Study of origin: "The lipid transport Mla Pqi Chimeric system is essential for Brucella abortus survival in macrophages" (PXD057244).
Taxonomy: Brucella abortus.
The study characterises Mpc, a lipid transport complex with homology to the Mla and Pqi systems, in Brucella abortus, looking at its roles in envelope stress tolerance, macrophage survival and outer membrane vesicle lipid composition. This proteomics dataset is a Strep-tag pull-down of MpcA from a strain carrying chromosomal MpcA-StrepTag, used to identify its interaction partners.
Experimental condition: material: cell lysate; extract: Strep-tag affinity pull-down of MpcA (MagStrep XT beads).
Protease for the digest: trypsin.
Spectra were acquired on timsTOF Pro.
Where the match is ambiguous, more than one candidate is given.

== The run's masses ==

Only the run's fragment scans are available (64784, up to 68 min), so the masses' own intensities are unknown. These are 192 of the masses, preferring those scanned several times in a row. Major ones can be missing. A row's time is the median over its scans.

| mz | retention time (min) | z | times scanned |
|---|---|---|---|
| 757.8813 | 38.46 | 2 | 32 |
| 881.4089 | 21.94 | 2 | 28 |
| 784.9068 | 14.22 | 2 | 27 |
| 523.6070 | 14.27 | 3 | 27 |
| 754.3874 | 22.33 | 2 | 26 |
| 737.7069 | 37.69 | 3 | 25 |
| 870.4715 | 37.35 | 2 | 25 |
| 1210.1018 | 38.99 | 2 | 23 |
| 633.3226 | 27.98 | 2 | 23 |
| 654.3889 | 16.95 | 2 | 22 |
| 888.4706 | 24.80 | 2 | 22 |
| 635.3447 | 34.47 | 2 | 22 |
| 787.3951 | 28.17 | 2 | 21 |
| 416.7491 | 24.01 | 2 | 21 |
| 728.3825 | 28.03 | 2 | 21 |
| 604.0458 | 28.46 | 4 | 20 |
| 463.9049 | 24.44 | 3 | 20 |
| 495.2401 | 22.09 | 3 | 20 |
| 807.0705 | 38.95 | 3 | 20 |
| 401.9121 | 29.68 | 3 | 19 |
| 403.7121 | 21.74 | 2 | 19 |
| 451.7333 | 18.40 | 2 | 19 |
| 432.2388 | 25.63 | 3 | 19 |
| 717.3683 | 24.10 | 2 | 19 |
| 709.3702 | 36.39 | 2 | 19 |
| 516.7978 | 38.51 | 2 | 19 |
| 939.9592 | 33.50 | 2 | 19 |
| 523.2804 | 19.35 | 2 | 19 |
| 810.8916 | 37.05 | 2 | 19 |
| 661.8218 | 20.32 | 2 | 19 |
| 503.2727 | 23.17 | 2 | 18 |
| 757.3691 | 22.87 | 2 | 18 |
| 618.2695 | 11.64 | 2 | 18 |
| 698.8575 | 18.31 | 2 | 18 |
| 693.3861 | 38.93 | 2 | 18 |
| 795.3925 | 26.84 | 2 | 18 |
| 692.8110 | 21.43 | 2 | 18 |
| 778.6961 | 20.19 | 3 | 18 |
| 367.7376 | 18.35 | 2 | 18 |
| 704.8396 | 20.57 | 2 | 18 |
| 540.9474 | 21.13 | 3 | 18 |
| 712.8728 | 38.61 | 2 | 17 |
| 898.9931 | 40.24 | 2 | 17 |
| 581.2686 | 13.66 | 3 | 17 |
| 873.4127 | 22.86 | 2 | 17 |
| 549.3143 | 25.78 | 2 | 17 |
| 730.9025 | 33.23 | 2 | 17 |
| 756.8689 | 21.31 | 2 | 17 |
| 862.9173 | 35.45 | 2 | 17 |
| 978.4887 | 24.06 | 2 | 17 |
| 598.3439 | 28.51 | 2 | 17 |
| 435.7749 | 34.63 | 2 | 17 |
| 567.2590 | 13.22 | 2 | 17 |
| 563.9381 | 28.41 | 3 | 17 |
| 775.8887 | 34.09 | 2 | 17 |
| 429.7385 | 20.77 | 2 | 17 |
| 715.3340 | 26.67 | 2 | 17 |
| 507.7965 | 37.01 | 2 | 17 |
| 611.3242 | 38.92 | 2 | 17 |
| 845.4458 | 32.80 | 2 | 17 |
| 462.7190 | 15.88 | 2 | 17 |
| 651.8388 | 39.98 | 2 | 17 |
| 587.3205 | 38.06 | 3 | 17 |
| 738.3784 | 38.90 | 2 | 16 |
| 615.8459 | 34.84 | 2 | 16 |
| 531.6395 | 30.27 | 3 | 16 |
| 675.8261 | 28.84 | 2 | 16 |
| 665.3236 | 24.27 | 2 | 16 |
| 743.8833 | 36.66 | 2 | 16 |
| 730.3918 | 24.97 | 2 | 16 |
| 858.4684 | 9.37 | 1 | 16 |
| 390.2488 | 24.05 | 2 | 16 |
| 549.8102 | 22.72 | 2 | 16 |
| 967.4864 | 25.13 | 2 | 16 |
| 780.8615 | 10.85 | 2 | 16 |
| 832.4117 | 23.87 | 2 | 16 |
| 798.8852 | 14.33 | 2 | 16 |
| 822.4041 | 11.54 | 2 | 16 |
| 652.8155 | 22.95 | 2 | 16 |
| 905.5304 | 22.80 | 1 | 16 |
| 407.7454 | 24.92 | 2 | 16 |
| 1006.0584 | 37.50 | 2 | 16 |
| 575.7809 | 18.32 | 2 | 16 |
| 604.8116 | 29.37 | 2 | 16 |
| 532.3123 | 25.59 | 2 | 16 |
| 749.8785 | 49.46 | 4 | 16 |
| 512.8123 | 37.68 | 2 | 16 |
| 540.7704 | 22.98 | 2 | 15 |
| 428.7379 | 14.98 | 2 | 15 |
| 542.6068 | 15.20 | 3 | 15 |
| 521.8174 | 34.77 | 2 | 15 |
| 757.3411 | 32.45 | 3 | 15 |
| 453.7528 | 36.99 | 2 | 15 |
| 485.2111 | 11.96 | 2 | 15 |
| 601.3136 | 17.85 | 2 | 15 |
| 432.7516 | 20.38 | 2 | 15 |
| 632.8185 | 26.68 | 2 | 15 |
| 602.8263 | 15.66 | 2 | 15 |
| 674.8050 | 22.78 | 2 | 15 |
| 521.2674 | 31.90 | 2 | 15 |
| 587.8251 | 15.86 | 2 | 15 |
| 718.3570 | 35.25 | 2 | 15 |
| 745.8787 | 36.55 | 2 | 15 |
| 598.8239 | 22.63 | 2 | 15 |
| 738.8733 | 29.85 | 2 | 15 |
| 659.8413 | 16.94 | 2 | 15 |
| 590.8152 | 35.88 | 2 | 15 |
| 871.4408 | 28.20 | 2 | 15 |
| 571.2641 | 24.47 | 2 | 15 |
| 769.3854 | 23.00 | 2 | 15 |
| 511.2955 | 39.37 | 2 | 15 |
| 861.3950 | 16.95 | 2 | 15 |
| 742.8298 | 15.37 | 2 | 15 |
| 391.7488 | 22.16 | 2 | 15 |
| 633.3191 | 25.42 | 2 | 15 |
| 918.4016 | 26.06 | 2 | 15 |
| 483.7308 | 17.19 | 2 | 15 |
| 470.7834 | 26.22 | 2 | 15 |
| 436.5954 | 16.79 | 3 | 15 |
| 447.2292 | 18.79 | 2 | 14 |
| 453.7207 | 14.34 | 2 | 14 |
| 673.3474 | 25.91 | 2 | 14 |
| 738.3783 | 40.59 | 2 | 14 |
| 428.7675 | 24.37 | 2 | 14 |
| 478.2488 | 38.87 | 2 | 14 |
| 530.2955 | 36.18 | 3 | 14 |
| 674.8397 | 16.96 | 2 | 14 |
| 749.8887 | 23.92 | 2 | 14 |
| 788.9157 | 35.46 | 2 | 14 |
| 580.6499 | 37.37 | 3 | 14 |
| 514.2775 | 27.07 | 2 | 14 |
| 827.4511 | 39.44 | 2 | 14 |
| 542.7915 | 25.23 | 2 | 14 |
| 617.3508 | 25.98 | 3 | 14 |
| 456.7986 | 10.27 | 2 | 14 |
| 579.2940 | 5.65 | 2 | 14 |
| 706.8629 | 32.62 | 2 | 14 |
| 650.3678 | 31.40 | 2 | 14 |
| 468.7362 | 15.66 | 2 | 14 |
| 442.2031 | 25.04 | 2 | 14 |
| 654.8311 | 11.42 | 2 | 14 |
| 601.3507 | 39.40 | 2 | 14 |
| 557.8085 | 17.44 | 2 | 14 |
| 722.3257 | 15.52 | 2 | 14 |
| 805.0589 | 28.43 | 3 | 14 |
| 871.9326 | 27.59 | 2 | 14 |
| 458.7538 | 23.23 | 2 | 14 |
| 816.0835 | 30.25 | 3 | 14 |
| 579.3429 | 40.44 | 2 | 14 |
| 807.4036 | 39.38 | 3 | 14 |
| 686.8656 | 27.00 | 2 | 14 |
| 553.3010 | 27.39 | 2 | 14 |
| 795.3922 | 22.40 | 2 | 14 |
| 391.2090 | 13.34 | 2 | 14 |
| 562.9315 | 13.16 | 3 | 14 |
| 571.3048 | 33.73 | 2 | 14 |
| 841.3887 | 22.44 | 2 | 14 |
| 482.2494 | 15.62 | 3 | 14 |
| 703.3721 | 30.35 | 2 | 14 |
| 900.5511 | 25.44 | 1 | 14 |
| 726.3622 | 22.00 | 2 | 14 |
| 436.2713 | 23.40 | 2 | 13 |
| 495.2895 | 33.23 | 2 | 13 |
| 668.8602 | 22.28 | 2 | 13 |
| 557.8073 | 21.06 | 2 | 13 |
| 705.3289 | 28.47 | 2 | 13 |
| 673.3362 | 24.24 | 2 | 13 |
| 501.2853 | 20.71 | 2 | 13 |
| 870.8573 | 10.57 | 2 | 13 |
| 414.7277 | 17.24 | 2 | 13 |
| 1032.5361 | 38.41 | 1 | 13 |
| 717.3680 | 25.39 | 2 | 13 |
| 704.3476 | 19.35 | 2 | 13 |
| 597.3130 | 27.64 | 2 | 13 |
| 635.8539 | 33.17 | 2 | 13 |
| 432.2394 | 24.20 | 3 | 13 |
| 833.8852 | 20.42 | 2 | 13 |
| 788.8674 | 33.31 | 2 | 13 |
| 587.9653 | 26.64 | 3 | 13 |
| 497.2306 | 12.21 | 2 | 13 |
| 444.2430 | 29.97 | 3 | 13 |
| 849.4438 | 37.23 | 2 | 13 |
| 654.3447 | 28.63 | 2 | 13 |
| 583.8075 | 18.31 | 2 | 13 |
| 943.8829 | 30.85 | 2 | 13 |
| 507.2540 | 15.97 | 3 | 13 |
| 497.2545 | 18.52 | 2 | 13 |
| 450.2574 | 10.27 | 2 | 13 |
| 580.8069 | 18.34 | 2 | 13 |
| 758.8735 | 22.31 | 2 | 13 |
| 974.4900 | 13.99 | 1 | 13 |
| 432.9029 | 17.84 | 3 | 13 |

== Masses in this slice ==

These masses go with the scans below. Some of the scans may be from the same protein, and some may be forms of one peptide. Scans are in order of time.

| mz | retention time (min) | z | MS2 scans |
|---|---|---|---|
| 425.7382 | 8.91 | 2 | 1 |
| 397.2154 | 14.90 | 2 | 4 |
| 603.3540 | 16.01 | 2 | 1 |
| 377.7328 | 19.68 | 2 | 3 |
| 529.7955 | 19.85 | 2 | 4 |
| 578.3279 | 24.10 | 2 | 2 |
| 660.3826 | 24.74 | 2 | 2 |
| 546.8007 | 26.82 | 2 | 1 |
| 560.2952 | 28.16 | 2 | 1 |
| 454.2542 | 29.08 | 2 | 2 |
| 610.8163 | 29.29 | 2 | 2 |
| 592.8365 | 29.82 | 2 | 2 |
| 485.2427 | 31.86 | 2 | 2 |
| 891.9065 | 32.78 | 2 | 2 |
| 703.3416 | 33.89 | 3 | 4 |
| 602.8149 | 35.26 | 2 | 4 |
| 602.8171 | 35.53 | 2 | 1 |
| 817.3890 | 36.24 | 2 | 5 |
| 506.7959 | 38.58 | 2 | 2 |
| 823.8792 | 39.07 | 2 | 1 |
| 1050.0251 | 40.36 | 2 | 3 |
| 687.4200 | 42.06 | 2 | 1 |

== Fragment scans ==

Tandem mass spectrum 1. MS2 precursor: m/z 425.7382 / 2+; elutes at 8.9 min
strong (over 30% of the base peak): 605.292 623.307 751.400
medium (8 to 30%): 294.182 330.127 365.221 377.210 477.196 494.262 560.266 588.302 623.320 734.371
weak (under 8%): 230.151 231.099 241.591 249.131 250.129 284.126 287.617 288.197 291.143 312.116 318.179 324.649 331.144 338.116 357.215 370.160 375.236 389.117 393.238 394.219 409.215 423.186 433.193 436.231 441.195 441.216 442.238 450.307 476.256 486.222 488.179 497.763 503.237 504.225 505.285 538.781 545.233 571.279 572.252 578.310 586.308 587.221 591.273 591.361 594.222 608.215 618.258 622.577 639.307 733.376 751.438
Assignments: 294.182 y2+; 357.215 b3+; 365.221 y3+; 476.256 y4-H2O+; 477.196 int. EEAF; 494.262 y4+; 605.292 y5-H2O+; 623.307 y5+; 734.371 y6-NH3+; 751.400 y6+
Proposed peptide: VKEEAFK [99%]
From: Fumarate hydratase class II (fumC, Q579Q3)

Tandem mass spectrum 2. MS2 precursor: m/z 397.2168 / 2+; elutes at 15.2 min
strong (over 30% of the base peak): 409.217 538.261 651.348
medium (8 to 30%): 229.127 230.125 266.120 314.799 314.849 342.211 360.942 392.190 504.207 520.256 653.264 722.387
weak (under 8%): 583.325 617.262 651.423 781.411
Assignments: 229.127 y2-NH3+; 392.190 y3-NH3+; 409.217 y3+; 520.256 y4-H2O+; 538.261 y4+; 651.348 y5+; 722.387 y6+
Proposed peptide: AALEYAR [99%]
From: Fumarate hydratase class II (fumC, Q579Q3)

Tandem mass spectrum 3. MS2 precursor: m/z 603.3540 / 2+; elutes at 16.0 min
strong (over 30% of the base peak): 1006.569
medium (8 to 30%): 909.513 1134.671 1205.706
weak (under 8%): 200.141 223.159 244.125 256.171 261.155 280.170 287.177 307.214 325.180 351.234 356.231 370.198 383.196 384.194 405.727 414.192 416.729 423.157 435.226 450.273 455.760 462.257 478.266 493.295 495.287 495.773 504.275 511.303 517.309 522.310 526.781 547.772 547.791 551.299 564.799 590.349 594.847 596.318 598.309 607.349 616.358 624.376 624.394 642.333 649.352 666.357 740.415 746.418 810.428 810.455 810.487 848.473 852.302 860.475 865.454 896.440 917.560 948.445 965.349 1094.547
Assignments: 200.141 b2+; 244.125 y2-NH3+; 261.155 y2+; 280.170 b3-NH3+; 356.231 y3-H2O+; 383.196 int. PVAD; 405.727 y7++; 450.273 b5-NH3+; 511.303 y4+; 594.847 precursor-NH3++; 607.349 y5-NH3+; 624.376 y5+; 810.455 y7+; 909.513 y8+; 1006.569 y9+; 1134.671 y10+; 1205.706 precursor+
Proposed peptide: AKPVADIHLNK [99%]
From: Erythritol kinase (eryA, Q2YIQ1)

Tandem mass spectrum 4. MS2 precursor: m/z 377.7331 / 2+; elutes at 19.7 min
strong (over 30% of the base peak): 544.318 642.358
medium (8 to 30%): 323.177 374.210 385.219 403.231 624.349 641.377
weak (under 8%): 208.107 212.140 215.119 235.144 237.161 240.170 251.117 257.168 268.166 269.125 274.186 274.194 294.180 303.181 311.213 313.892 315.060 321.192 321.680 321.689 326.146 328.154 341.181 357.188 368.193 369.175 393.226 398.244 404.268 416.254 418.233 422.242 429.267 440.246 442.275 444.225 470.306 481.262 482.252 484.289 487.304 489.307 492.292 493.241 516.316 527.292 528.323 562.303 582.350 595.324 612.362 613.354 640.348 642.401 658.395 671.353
Assignments: 240.170 a3+; 268.166 b3+; 303.181 y2+; 321.192 y6++; 357.188 y3-NH3+; 374.210 y3+; 487.304 y4+; 527.292 y5-NH3+; 544.318 y5+; 624.349 y6-NH3+; 641.377 y6+
Proposed peptide: LPGLAQR [99%]
From: Erythritol kinase (eryA, Q2YIQ1)

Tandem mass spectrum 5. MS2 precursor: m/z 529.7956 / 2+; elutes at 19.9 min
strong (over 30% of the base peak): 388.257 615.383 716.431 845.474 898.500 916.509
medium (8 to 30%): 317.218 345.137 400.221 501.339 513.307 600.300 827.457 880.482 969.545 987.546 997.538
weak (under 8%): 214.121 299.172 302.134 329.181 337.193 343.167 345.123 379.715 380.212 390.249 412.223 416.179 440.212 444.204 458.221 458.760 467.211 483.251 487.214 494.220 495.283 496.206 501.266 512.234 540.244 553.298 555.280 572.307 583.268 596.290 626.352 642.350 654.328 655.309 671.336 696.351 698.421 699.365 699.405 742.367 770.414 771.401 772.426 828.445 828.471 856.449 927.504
Assignments: 214.121 b3+; 299.172 int. NIA; 302.134 int. AET; 317.218 y3+; 329.181 int. TNI; 388.257 y4+; 400.221 int. TNIA; 416.179 int. AETN; 458.221 int. ETNI; 458.760 y9++; 501.339 y5+; 540.244 b6-H2O+; 615.383 y6+; 671.336 b7+; 698.421 y7-H2O+; 699.405 y7-NH3+; 716.431 y7+; 742.367 b8+; 827.457 y8-H2O+; 828.445 y8-NH3+; 845.474 y8+; 898.500 y9-H2O+; 916.509 y9+; 969.545 y10-H2O+; 987.546 y10+
Proposed peptide: AAAETNIALGK [99%]
From: Fumarate hydratase class II (fumC, Q579Q3)

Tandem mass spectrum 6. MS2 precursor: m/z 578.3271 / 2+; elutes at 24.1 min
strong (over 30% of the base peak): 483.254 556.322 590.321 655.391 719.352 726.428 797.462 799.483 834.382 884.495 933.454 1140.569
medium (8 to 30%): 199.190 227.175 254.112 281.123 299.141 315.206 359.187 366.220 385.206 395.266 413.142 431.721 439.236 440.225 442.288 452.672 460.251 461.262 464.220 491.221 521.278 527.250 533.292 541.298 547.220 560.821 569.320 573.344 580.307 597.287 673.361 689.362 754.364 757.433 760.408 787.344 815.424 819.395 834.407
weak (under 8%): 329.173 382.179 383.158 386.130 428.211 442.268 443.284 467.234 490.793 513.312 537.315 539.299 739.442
Assignments: 483.254 b6-H2O+; 539.299 y5-NH3+; 541.298 y11-NH3++; 556.322 y5+; 569.320 precursor-H2O++; 655.391 y6+; 726.428 y7+; 797.462 y8+; 884.495 y9+
Proposed peptide: GTLSAAVNAPVR [90%]
From: Erythritol kinase (eryA, Q2YIQ1)

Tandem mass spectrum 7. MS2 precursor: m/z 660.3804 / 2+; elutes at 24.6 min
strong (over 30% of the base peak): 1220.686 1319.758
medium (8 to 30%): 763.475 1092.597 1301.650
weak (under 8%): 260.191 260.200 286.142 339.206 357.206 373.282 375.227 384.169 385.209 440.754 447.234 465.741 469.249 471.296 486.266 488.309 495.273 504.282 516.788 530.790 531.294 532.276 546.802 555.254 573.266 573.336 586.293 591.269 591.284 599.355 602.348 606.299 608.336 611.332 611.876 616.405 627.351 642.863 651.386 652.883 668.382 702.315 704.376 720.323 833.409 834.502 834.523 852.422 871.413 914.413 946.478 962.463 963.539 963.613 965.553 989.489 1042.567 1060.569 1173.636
Compared with scan 1, the neutral mass is about 469.28 Da heavier. Moved by the same mass: scan 1's y2+ to 763.475 (y6+ here), y3+ to 834.502 (y7+ here), y4+ to 963.539 (y8+ here), y5+ to 1092.597 (y9+ here), y6+ to 1220.686 (y10+ here).
Assignments: 260.200 y2+; 339.206 b3-H2O+; 373.282 y3+; 465.741 b8-NH3++; 488.309 y4+; 504.282 int. FKDI; 530.790 b9++; 546.802 y9++; 616.405 y5+; 651.386 precursor-H2O++; 763.475 y6+; 834.502 y7+; 963.539 y8+; 1042.567 b9-H2O+; 1060.569 b9+; 1092.597 y9+; 1173.636 b10+; 1220.686 y10+; 1319.758 precursor+
Proposed peptide: VKEEAFKDIIK [99%]
From: Fumarate hydratase class II (fumC, Q579Q3)

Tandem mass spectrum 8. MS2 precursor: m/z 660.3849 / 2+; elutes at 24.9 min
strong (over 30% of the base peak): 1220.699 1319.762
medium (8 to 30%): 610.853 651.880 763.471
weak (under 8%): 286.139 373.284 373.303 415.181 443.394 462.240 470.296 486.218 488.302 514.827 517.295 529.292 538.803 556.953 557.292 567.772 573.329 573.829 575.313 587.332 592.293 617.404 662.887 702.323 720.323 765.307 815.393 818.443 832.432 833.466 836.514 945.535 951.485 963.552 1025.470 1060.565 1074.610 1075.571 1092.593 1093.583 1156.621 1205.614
Same precursor as scan 7 and at about the same time. Recurring here: that scan's b9+, y3+, y4+, y6+, y8+, y9+ and y10+.
Assignments: 373.284 y3+; 470.296 y4-H2O+; 488.302 y4+; 557.292 b5+; 587.332 b10++; 610.853 y10++; 651.880 precursor-NH3++; 763.471 y6+; 945.535 y8-H2O+; 963.552 y8+; 1060.565 b9+; 1075.571 y9-NH3+; 1092.593 y9+; 1156.621 b10-NH3+; 1220.699 y10+; 1319.762 precursor+
Proposed peptide: VKEEAFKDIIK [99%]
From: Fumarate hydratase class II (fumC, Q579Q3)

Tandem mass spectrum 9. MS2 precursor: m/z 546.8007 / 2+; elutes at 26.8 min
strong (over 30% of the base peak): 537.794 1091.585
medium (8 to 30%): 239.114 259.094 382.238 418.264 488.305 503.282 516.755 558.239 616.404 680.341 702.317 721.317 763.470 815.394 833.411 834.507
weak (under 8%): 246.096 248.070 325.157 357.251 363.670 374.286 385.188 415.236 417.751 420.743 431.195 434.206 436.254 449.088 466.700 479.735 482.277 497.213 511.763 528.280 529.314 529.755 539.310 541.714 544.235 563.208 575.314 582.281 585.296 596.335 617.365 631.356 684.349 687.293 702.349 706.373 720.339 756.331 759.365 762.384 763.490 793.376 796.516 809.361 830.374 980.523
Against scan 7, the neutral mass is about 227.16 Da lighter. Recurring here: that scan's y4+, y5+, y6+ and y7+. Moved by the same mass: that scan's b9+ to 833.411 (b7+ here).
Assignments: 259.094 b2+; 382.238 y6++; 417.751 y7++; 482.277 y8++; 488.305 y4+; 537.794 precursor-H2O++; 616.404 y5+; 702.317 b6-H2O+; 763.470 y6+; 815.394 b7-H2O+; 833.411 b7+; 834.507 y7+
Proposed peptide: EEAFKDIIK [99%]
From: Fumarate hydratase class II (fumC, Q579Q3)

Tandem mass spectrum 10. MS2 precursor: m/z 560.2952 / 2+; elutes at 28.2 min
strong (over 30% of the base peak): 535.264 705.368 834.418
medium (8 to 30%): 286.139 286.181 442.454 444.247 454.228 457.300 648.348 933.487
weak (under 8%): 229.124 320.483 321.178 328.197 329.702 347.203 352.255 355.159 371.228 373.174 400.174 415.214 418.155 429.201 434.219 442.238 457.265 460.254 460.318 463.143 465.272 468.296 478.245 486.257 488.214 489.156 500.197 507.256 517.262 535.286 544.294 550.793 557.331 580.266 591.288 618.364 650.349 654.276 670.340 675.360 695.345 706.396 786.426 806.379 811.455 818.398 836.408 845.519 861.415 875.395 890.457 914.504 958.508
Assignments: 286.139 int. VEG; 286.181 b3+; 347.203 y3+; 415.214 b4+; 454.228 b5-H2O+; 478.245 y4+; 517.262 y5-H2O+; 535.264 y5+; 648.348 y6+; 705.368 y7+; 834.418 y8+; 933.487 y9+
Proposed peptide: SVVEGLGMATR [99%]
From: Erythritol kinase (eryA, Q2YIQ1)

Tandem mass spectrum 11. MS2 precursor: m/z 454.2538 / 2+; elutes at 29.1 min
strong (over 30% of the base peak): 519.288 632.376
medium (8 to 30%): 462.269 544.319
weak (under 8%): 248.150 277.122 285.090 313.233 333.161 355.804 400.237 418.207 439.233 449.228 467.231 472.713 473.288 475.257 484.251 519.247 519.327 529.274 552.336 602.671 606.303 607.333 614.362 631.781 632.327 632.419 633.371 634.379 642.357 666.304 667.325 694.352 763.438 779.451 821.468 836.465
Assignments: 462.269 y4+; 519.288 y5+; 614.362 y6-H2O+; 632.376 y6+; 779.451 y7+; 836.465 y8+
Proposed peptide: AGFIGLSSR [99%]
From: Erythritol kinase (eryA, Q2YIQ1)

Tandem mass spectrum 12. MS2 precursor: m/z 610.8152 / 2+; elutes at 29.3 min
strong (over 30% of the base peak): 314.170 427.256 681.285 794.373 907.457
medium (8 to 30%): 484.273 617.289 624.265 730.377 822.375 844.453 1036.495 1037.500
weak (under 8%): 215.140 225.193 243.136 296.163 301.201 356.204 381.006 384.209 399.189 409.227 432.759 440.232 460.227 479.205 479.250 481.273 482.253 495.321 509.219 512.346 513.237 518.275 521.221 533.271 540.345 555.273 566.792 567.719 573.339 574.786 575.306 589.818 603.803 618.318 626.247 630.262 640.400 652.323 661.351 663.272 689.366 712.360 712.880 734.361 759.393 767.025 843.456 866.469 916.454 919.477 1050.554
Assignments: 215.140 int. IE-CO; 243.136 int. IE; 296.163 b3-H2O+; 314.170 b3+; 427.256 b4+; 512.346 a5+; 540.345 b5+; 566.792 y11-NH3++; 575.306 y11++; 617.289 y7-CH4SO+; 624.265 y6+; 663.272 y7-H2O+; 681.285 y7+; 730.377 y8-CH4SO+; 794.373 y8+; 843.456 y9-CH4SO+; 907.457 y9+; 1036.495 y10+; 1037.500 y10+ isotope
Proposed peptide: AIELLGGEM[+15.9949]GSK [99%]
From: Fumarate hydratase class II (fumC, Q579Q3)

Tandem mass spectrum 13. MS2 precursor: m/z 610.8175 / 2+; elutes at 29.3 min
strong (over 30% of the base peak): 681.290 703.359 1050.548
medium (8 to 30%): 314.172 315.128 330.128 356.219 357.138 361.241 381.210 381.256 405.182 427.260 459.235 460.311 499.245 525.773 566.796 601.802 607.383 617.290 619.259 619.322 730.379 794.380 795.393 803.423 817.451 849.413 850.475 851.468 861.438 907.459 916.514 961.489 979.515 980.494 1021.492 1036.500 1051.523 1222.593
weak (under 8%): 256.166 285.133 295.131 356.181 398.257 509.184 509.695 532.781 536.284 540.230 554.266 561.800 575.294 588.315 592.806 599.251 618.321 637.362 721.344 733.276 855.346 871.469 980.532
The same precursor as scan 12 and at about the same time. The peaks in common include scan 12's b3+, b4+, y7+, y8+, y9+, y10+ and y11++.
Assignments: 314.172 b3+; 356.219 int. IEL; 427.260 b4+; 575.294 y11++; 601.802 precursor-H2O++; 617.290 y7-CH4SO+; 681.290 y7+; 730.379 y8-CH4SO+; 794.380 y8+; 907.459 y9+; 1036.500 y10+
Proposed peptide: AIELLGGEM[+15.9949]GSK [90%]
From: Fumarate hydratase class II (fumC, Q579Q3)

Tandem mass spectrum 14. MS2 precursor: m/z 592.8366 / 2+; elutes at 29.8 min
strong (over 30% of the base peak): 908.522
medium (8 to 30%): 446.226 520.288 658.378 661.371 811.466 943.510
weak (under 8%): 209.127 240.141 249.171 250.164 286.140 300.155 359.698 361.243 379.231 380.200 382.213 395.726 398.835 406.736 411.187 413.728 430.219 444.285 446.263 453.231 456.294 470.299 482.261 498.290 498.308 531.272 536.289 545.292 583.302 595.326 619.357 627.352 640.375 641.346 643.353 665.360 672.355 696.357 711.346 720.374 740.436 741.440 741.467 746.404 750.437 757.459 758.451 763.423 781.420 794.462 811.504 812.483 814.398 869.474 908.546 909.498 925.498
Assignments: 361.243 y3+; 498.308 y4+; 536.289 y9++; 627.352 y5+; 661.371 int. PALEHL; 740.436 y6+; 811.466 y7+; 908.522 y8+
Proposed peptide: LYPALEHLTK [99%]
From: Fumarate hydratase class II (fumC, Q579Q3)
Likely also present: EIGEVLVDSPK, 2+, precursor 593.32. Ions: 300.155 b3+; 446.226 y4+; 545.292 y5+; 658.378 y6+; 943.510 y9+

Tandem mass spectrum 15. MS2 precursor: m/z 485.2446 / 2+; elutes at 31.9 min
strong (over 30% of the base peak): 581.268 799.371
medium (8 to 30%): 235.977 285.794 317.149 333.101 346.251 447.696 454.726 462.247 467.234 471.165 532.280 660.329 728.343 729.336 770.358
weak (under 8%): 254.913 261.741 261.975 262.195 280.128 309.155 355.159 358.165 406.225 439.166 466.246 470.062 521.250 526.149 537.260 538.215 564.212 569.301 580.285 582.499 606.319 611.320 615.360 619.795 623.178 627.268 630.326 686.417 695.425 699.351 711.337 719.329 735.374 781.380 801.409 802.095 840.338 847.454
Assignments: 466.246 y4+; 581.268 y5+; 728.343 y6+; 799.371 y7+
Proposed peptide: AVAFDFSGR [99%]
From: Erythritol kinase (eryA, Q2YIQ1)

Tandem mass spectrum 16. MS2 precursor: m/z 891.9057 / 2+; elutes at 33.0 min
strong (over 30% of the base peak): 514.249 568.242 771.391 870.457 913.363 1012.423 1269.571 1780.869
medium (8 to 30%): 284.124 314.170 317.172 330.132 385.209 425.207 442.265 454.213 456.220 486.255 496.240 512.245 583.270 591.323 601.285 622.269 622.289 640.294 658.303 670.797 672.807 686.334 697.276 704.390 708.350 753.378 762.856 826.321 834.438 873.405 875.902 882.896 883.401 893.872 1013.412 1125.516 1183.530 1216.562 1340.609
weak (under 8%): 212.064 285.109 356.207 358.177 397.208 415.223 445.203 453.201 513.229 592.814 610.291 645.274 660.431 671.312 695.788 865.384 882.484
Assignments: 314.170 int. EAL; 330.132 b3+; 385.209 int. EALA; 425.207 b4-H2O+; 453.201 y3+; 486.255 a5+; 496.240 b5-H2O+; 514.249 b5+; 568.242 y4+; 583.270 b6-H2O+; 601.285 b6+; 640.294 b7-H2O+; 658.303 b7+; 670.797 y12++; 697.276 y5+; 753.378 b8-H2O+; 762.856 y14++; 771.391 b8+; 826.321 y6+; 870.457 b9+; 882.896 precursor-H2O++; 883.401 precursor-NH3++; 913.363 y7+; 1012.423 y8+; 1125.516 y9+; 1269.571 y11+; 1340.609 y12+
Proposed peptide: EEALASGLVSEEDYDR [99%]
From: Fumarate hydratase class II (fumC, Q579Q3)

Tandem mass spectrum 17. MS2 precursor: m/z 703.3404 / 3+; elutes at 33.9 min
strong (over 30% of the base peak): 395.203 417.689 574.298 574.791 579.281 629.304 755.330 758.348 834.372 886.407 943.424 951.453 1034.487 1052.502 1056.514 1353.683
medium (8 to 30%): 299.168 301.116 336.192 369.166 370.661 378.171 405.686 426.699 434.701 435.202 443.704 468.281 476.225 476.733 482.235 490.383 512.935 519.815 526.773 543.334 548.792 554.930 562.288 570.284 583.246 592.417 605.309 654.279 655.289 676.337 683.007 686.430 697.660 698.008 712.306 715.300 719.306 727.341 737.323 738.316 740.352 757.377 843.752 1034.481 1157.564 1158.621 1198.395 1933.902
Assignments: 299.168 int. LGQ; 369.166 b7-H2O++; 378.171 b7++; 395.203 y3+; 417.689 b8-H2O++; 426.699 b8++; 434.701 y7-H2O++; 443.704 y7++; 468.281 int. PVTLG; 476.225 b9++; 482.235 y4+; 570.284 y10-H2O++; 574.298 b11-H2O++; 574.791 b11-NH3++; 579.281 y10++; 583.246 b5+; 629.304 y5+; 654.279 b6+; 697.660 precursor-NH3+++; 727.341 a7+; 737.323 b7-H2O+; 738.316 b7-NH3+; 740.352 b14++; 755.330 b7+; 758.348 y6+; 834.372 b8-H2O+; 886.407 y7+; 943.424 y8+; 951.453 b9+; 1034.487 b10-H2O+; 1052.502 b10+; 1056.514 y9+; 1157.564 y10+; 1353.683 y12+; 1933.902 b18+
Proposed peptide: THTQDATPVTLGQEFSGYR [99%]
From: Fumarate hydratase class II (fumC, Q579Q3)

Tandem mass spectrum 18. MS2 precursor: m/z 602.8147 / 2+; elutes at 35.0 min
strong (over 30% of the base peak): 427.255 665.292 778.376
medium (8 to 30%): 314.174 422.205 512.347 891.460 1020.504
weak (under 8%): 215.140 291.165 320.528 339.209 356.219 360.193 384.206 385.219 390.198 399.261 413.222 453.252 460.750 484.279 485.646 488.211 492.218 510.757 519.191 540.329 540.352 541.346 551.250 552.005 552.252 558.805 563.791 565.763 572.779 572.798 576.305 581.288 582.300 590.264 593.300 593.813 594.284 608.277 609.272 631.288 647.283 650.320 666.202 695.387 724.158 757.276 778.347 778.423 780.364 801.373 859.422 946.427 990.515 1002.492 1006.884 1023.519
Relative to scan 12, the neutral mass is about 16.00 Da lighter. Recurring here: that scan's b3+ and b4+. Shifted by that mass: scan 12's y6+ to 608.277, y7+ to 665.292, y8+ to 778.376, y9+ to 891.460, y10+ to 1020.504.
Assignments: 291.165 y3+; 314.174 b3+; 356.219 int. IEL; 399.261 a4+; 422.205 y4+; 427.255 b4+; 510.757 y10++; 551.250 y5+; 590.264 y6-H2O+; 593.813 precursor-H2O++; 608.277 y6+; 647.283 y7-H2O+; 665.292 y7+; 778.376 y8+; 891.460 y9+; 1002.492 y10-H2O+; 1020.504 y10+
Proposed peptide: AIELLGGEMGSK [99%]
From: Fumarate hydratase class II (fumC, Q579Q3)

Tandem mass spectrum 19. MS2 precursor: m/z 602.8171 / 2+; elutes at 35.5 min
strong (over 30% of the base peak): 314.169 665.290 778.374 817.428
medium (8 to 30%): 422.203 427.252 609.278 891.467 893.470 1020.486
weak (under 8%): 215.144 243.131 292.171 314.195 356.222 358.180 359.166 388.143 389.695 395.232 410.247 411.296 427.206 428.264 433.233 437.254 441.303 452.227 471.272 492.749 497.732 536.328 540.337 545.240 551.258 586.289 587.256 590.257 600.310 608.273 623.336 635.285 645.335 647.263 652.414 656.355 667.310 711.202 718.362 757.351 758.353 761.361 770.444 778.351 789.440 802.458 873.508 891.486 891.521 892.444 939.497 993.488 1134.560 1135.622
The same precursor as scan 18. Shared peaks include that scan's b4+, y4+, y5+, y6+, y7+, y8+, y9+ and y10+.
Assignments: 243.131 int. IE; 314.169 b3+; 389.695 y8++; 422.203 y4+; 427.252 b4+; 540.337 b5+; 551.258 y5+; 590.257 y6-H2O+; 608.273 y6+; 665.290 y7+; 761.361 y8-NH3+; 778.374 y8+; 891.467 y9+; 1020.486 y10+
Proposed peptide: AIELLGGEMGSK [99%]
From: Fumarate hydratase class II (fumC, Q579Q3)

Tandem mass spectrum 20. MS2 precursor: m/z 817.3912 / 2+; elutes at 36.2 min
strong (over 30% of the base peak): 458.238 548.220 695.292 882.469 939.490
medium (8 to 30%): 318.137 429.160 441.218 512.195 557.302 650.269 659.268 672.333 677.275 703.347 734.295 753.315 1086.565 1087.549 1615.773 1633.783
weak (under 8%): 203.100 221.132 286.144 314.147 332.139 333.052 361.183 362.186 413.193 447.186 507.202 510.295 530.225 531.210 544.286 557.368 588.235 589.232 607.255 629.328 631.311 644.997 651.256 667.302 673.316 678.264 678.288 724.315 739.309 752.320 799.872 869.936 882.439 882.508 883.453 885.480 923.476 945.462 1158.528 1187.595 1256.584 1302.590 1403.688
Assignments: 203.100 a2+; 332.139 b3+; 361.183 y3+; 429.160 b4-H2O+; 458.238 y4+; 548.220 b5+; 557.302 y5+; 672.333 y6+; 677.275 b6-H2O+; 695.292 b6+; 724.315 a7+; 734.295 b7-H2O+; 752.320 b7+; 882.469 y8+; 939.490 y9+; 1086.565 y10+; 1158.528 b11-H2O+; 1187.595 y11+; 1403.688 y13+; 1633.783 precursor+
Proposed peptide: TETDTFGPIDVPADR [99%]
From: Fumarate hydratase class II (fumC, Q579Q3)

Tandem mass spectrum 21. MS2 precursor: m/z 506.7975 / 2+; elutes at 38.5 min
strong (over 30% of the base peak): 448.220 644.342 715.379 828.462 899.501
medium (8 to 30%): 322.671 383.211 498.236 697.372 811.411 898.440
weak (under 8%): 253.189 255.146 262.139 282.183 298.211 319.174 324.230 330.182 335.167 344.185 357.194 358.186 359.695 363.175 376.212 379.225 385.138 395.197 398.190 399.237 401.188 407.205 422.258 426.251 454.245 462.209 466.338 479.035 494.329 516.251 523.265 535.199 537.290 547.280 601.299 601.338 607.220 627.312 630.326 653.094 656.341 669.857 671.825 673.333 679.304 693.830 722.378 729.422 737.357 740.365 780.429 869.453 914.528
Assignments: 262.139 y2+; 282.183 int. LAP; 298.211 b3+; 322.671 y5++; 358.186 y6++; 448.220 y3+; 454.245 int. APVW; 498.236 int. PVWD; 547.280 y4+; 627.312 y5-NH3+; 644.342 y5+; 697.372 y6-H2O+; 715.379 y6+; 828.462 y7+; 899.501 y8+
Proposed peptide: LALAPVWDK [99%]
From: Erythritol kinase (eryA, Q2YIQ1)

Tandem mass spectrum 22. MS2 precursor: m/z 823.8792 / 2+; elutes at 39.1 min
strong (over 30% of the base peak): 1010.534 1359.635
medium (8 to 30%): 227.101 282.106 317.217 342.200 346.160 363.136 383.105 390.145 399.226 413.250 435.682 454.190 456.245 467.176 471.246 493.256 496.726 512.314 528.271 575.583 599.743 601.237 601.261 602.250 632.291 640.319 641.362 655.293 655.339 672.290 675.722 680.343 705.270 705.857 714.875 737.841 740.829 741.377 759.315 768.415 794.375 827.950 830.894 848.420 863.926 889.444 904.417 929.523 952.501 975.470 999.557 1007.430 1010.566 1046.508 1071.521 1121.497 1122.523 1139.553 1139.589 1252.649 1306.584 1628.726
Assignments: 454.190 b5-H2O+; 493.256 y4+; 601.237 b6+; 640.319 y5+; 672.290 b7+; 737.841 y13++; 741.377 y6+; 759.315 b8+; 975.470 y8+; 1007.430 b10+; 1046.508 y9+; 1359.635 y12+
Proposed peptide: ATDPSEASFTFGNFR [99%]
From: Erythritol kinase (eryA, Q2YIQ1)

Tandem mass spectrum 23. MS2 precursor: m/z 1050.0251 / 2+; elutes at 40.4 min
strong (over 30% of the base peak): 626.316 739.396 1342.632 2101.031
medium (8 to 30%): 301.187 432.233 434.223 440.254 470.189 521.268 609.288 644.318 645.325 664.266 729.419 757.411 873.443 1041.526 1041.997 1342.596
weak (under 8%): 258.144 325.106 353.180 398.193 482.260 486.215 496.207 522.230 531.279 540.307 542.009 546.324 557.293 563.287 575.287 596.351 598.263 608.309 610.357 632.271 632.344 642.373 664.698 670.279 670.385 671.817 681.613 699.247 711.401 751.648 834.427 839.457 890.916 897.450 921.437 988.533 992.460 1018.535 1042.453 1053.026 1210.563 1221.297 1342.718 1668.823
Assignments: 258.144 b3+; 301.187 y3+; 432.233 y4+; 470.189 int. PENE; 557.293 b6+; 626.316 b7-H2O+; 632.344 y6+; 644.318 b7+; 671.817 y13++; 729.419 a8+; 739.396 b8-H2O+; 757.411 b8+; 873.443 y9+; 921.437 y18++; 1342.632 y13+
Proposed peptide: SGLGELSLPENEPGSSIMPGK [90%]
From: Fumarate hydratase class II (fumC, Q579Q3)

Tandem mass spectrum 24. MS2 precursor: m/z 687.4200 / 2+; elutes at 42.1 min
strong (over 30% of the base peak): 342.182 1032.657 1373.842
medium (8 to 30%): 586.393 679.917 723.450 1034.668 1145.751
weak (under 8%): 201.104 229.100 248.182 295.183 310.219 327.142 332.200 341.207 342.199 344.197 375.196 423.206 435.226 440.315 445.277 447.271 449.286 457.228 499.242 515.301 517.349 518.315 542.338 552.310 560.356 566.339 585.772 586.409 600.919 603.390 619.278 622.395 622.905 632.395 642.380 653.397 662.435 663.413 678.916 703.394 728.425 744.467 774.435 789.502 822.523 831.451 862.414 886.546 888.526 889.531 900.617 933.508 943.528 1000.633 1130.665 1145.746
Assignments: 201.104 a2+; 229.100 b2+; 342.182 b3+; 447.271 int. PLVH; 515.301 b10++; 586.393 y6+; 678.916 precursor-NH3++; 723.450 y7+; 822.523 y8+; 1032.657 y10+; 1145.746 y11+; 1373.842 precursor+
Proposed peptide: MPLPLVHALGVVK [99%]
From: Fumarate hydratase class II (fumC, Q579Q3)

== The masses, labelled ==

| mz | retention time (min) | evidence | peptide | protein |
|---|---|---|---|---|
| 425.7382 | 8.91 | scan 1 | VKEEAFK | fumC |
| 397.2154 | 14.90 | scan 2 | AALEYAR | fumC |
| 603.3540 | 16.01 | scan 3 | AKPVADIHLNK | eryA |
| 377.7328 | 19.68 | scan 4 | LPGLAQR | eryA |
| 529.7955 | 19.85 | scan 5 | AAAETNIALGK | fumC |
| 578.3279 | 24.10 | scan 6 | GTLSAAVNAPVR | eryA |
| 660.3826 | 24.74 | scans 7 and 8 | VKEEAFKDIIK | fumC |
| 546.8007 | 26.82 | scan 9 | EEAFKDIIK | fumC |
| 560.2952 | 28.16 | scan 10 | SVVEGLGMATR | eryA |
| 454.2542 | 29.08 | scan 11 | AGFIGLSSR | eryA |
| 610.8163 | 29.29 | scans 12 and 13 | AIELLGGEM[+15.9949]GSK | fumC |
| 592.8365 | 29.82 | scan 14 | LYPALEHLTK | fumC |
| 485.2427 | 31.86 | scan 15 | AVAFDFSGR | eryA |
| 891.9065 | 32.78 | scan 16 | EEALASGLVSEEDYDR | fumC |
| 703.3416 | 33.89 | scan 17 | THTQDATPVTLGQEFSGYR | fumC |
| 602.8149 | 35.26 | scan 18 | AIELLGGEMGSK | fumC |
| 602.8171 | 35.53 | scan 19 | AIELLGGEMGSK | fumC |
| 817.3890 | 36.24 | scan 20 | TETDTFGPIDVPADR | fumC |
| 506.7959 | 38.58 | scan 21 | LALAPVWDK | eryA |
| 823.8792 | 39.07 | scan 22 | ATDPSEASFTFGNFR | eryA |
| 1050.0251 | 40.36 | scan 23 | SGLGELSLPENEPGSSIMPGK | fumC |
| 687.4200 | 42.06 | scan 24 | MPLPLVHALGVVK | fumC |

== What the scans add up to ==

- Scans 1, 2, 5, 7, 8, 9, 12, 13, 14, 16, 17, 18, 19, 20, 23 and 24: 12 peptides of Fumarate hydratase class II (fumC, Q579Q3). These scans cover residues 6-20, 40-52, 54-64, 114-125, 160-169, 173-183, 187-212, 304-324 and 437-452 of its 463 residues.
- Scans 3, 4, 6, 10, 11, 15, 21 and 22: 8 peptides of Erythritol kinase (eryA, Q2YIQ1). These scans cover residues 23-31, 72-78, 178-192, 279-289, 378-386, 395-405, 432-443 and 507-515 of its 520 residues.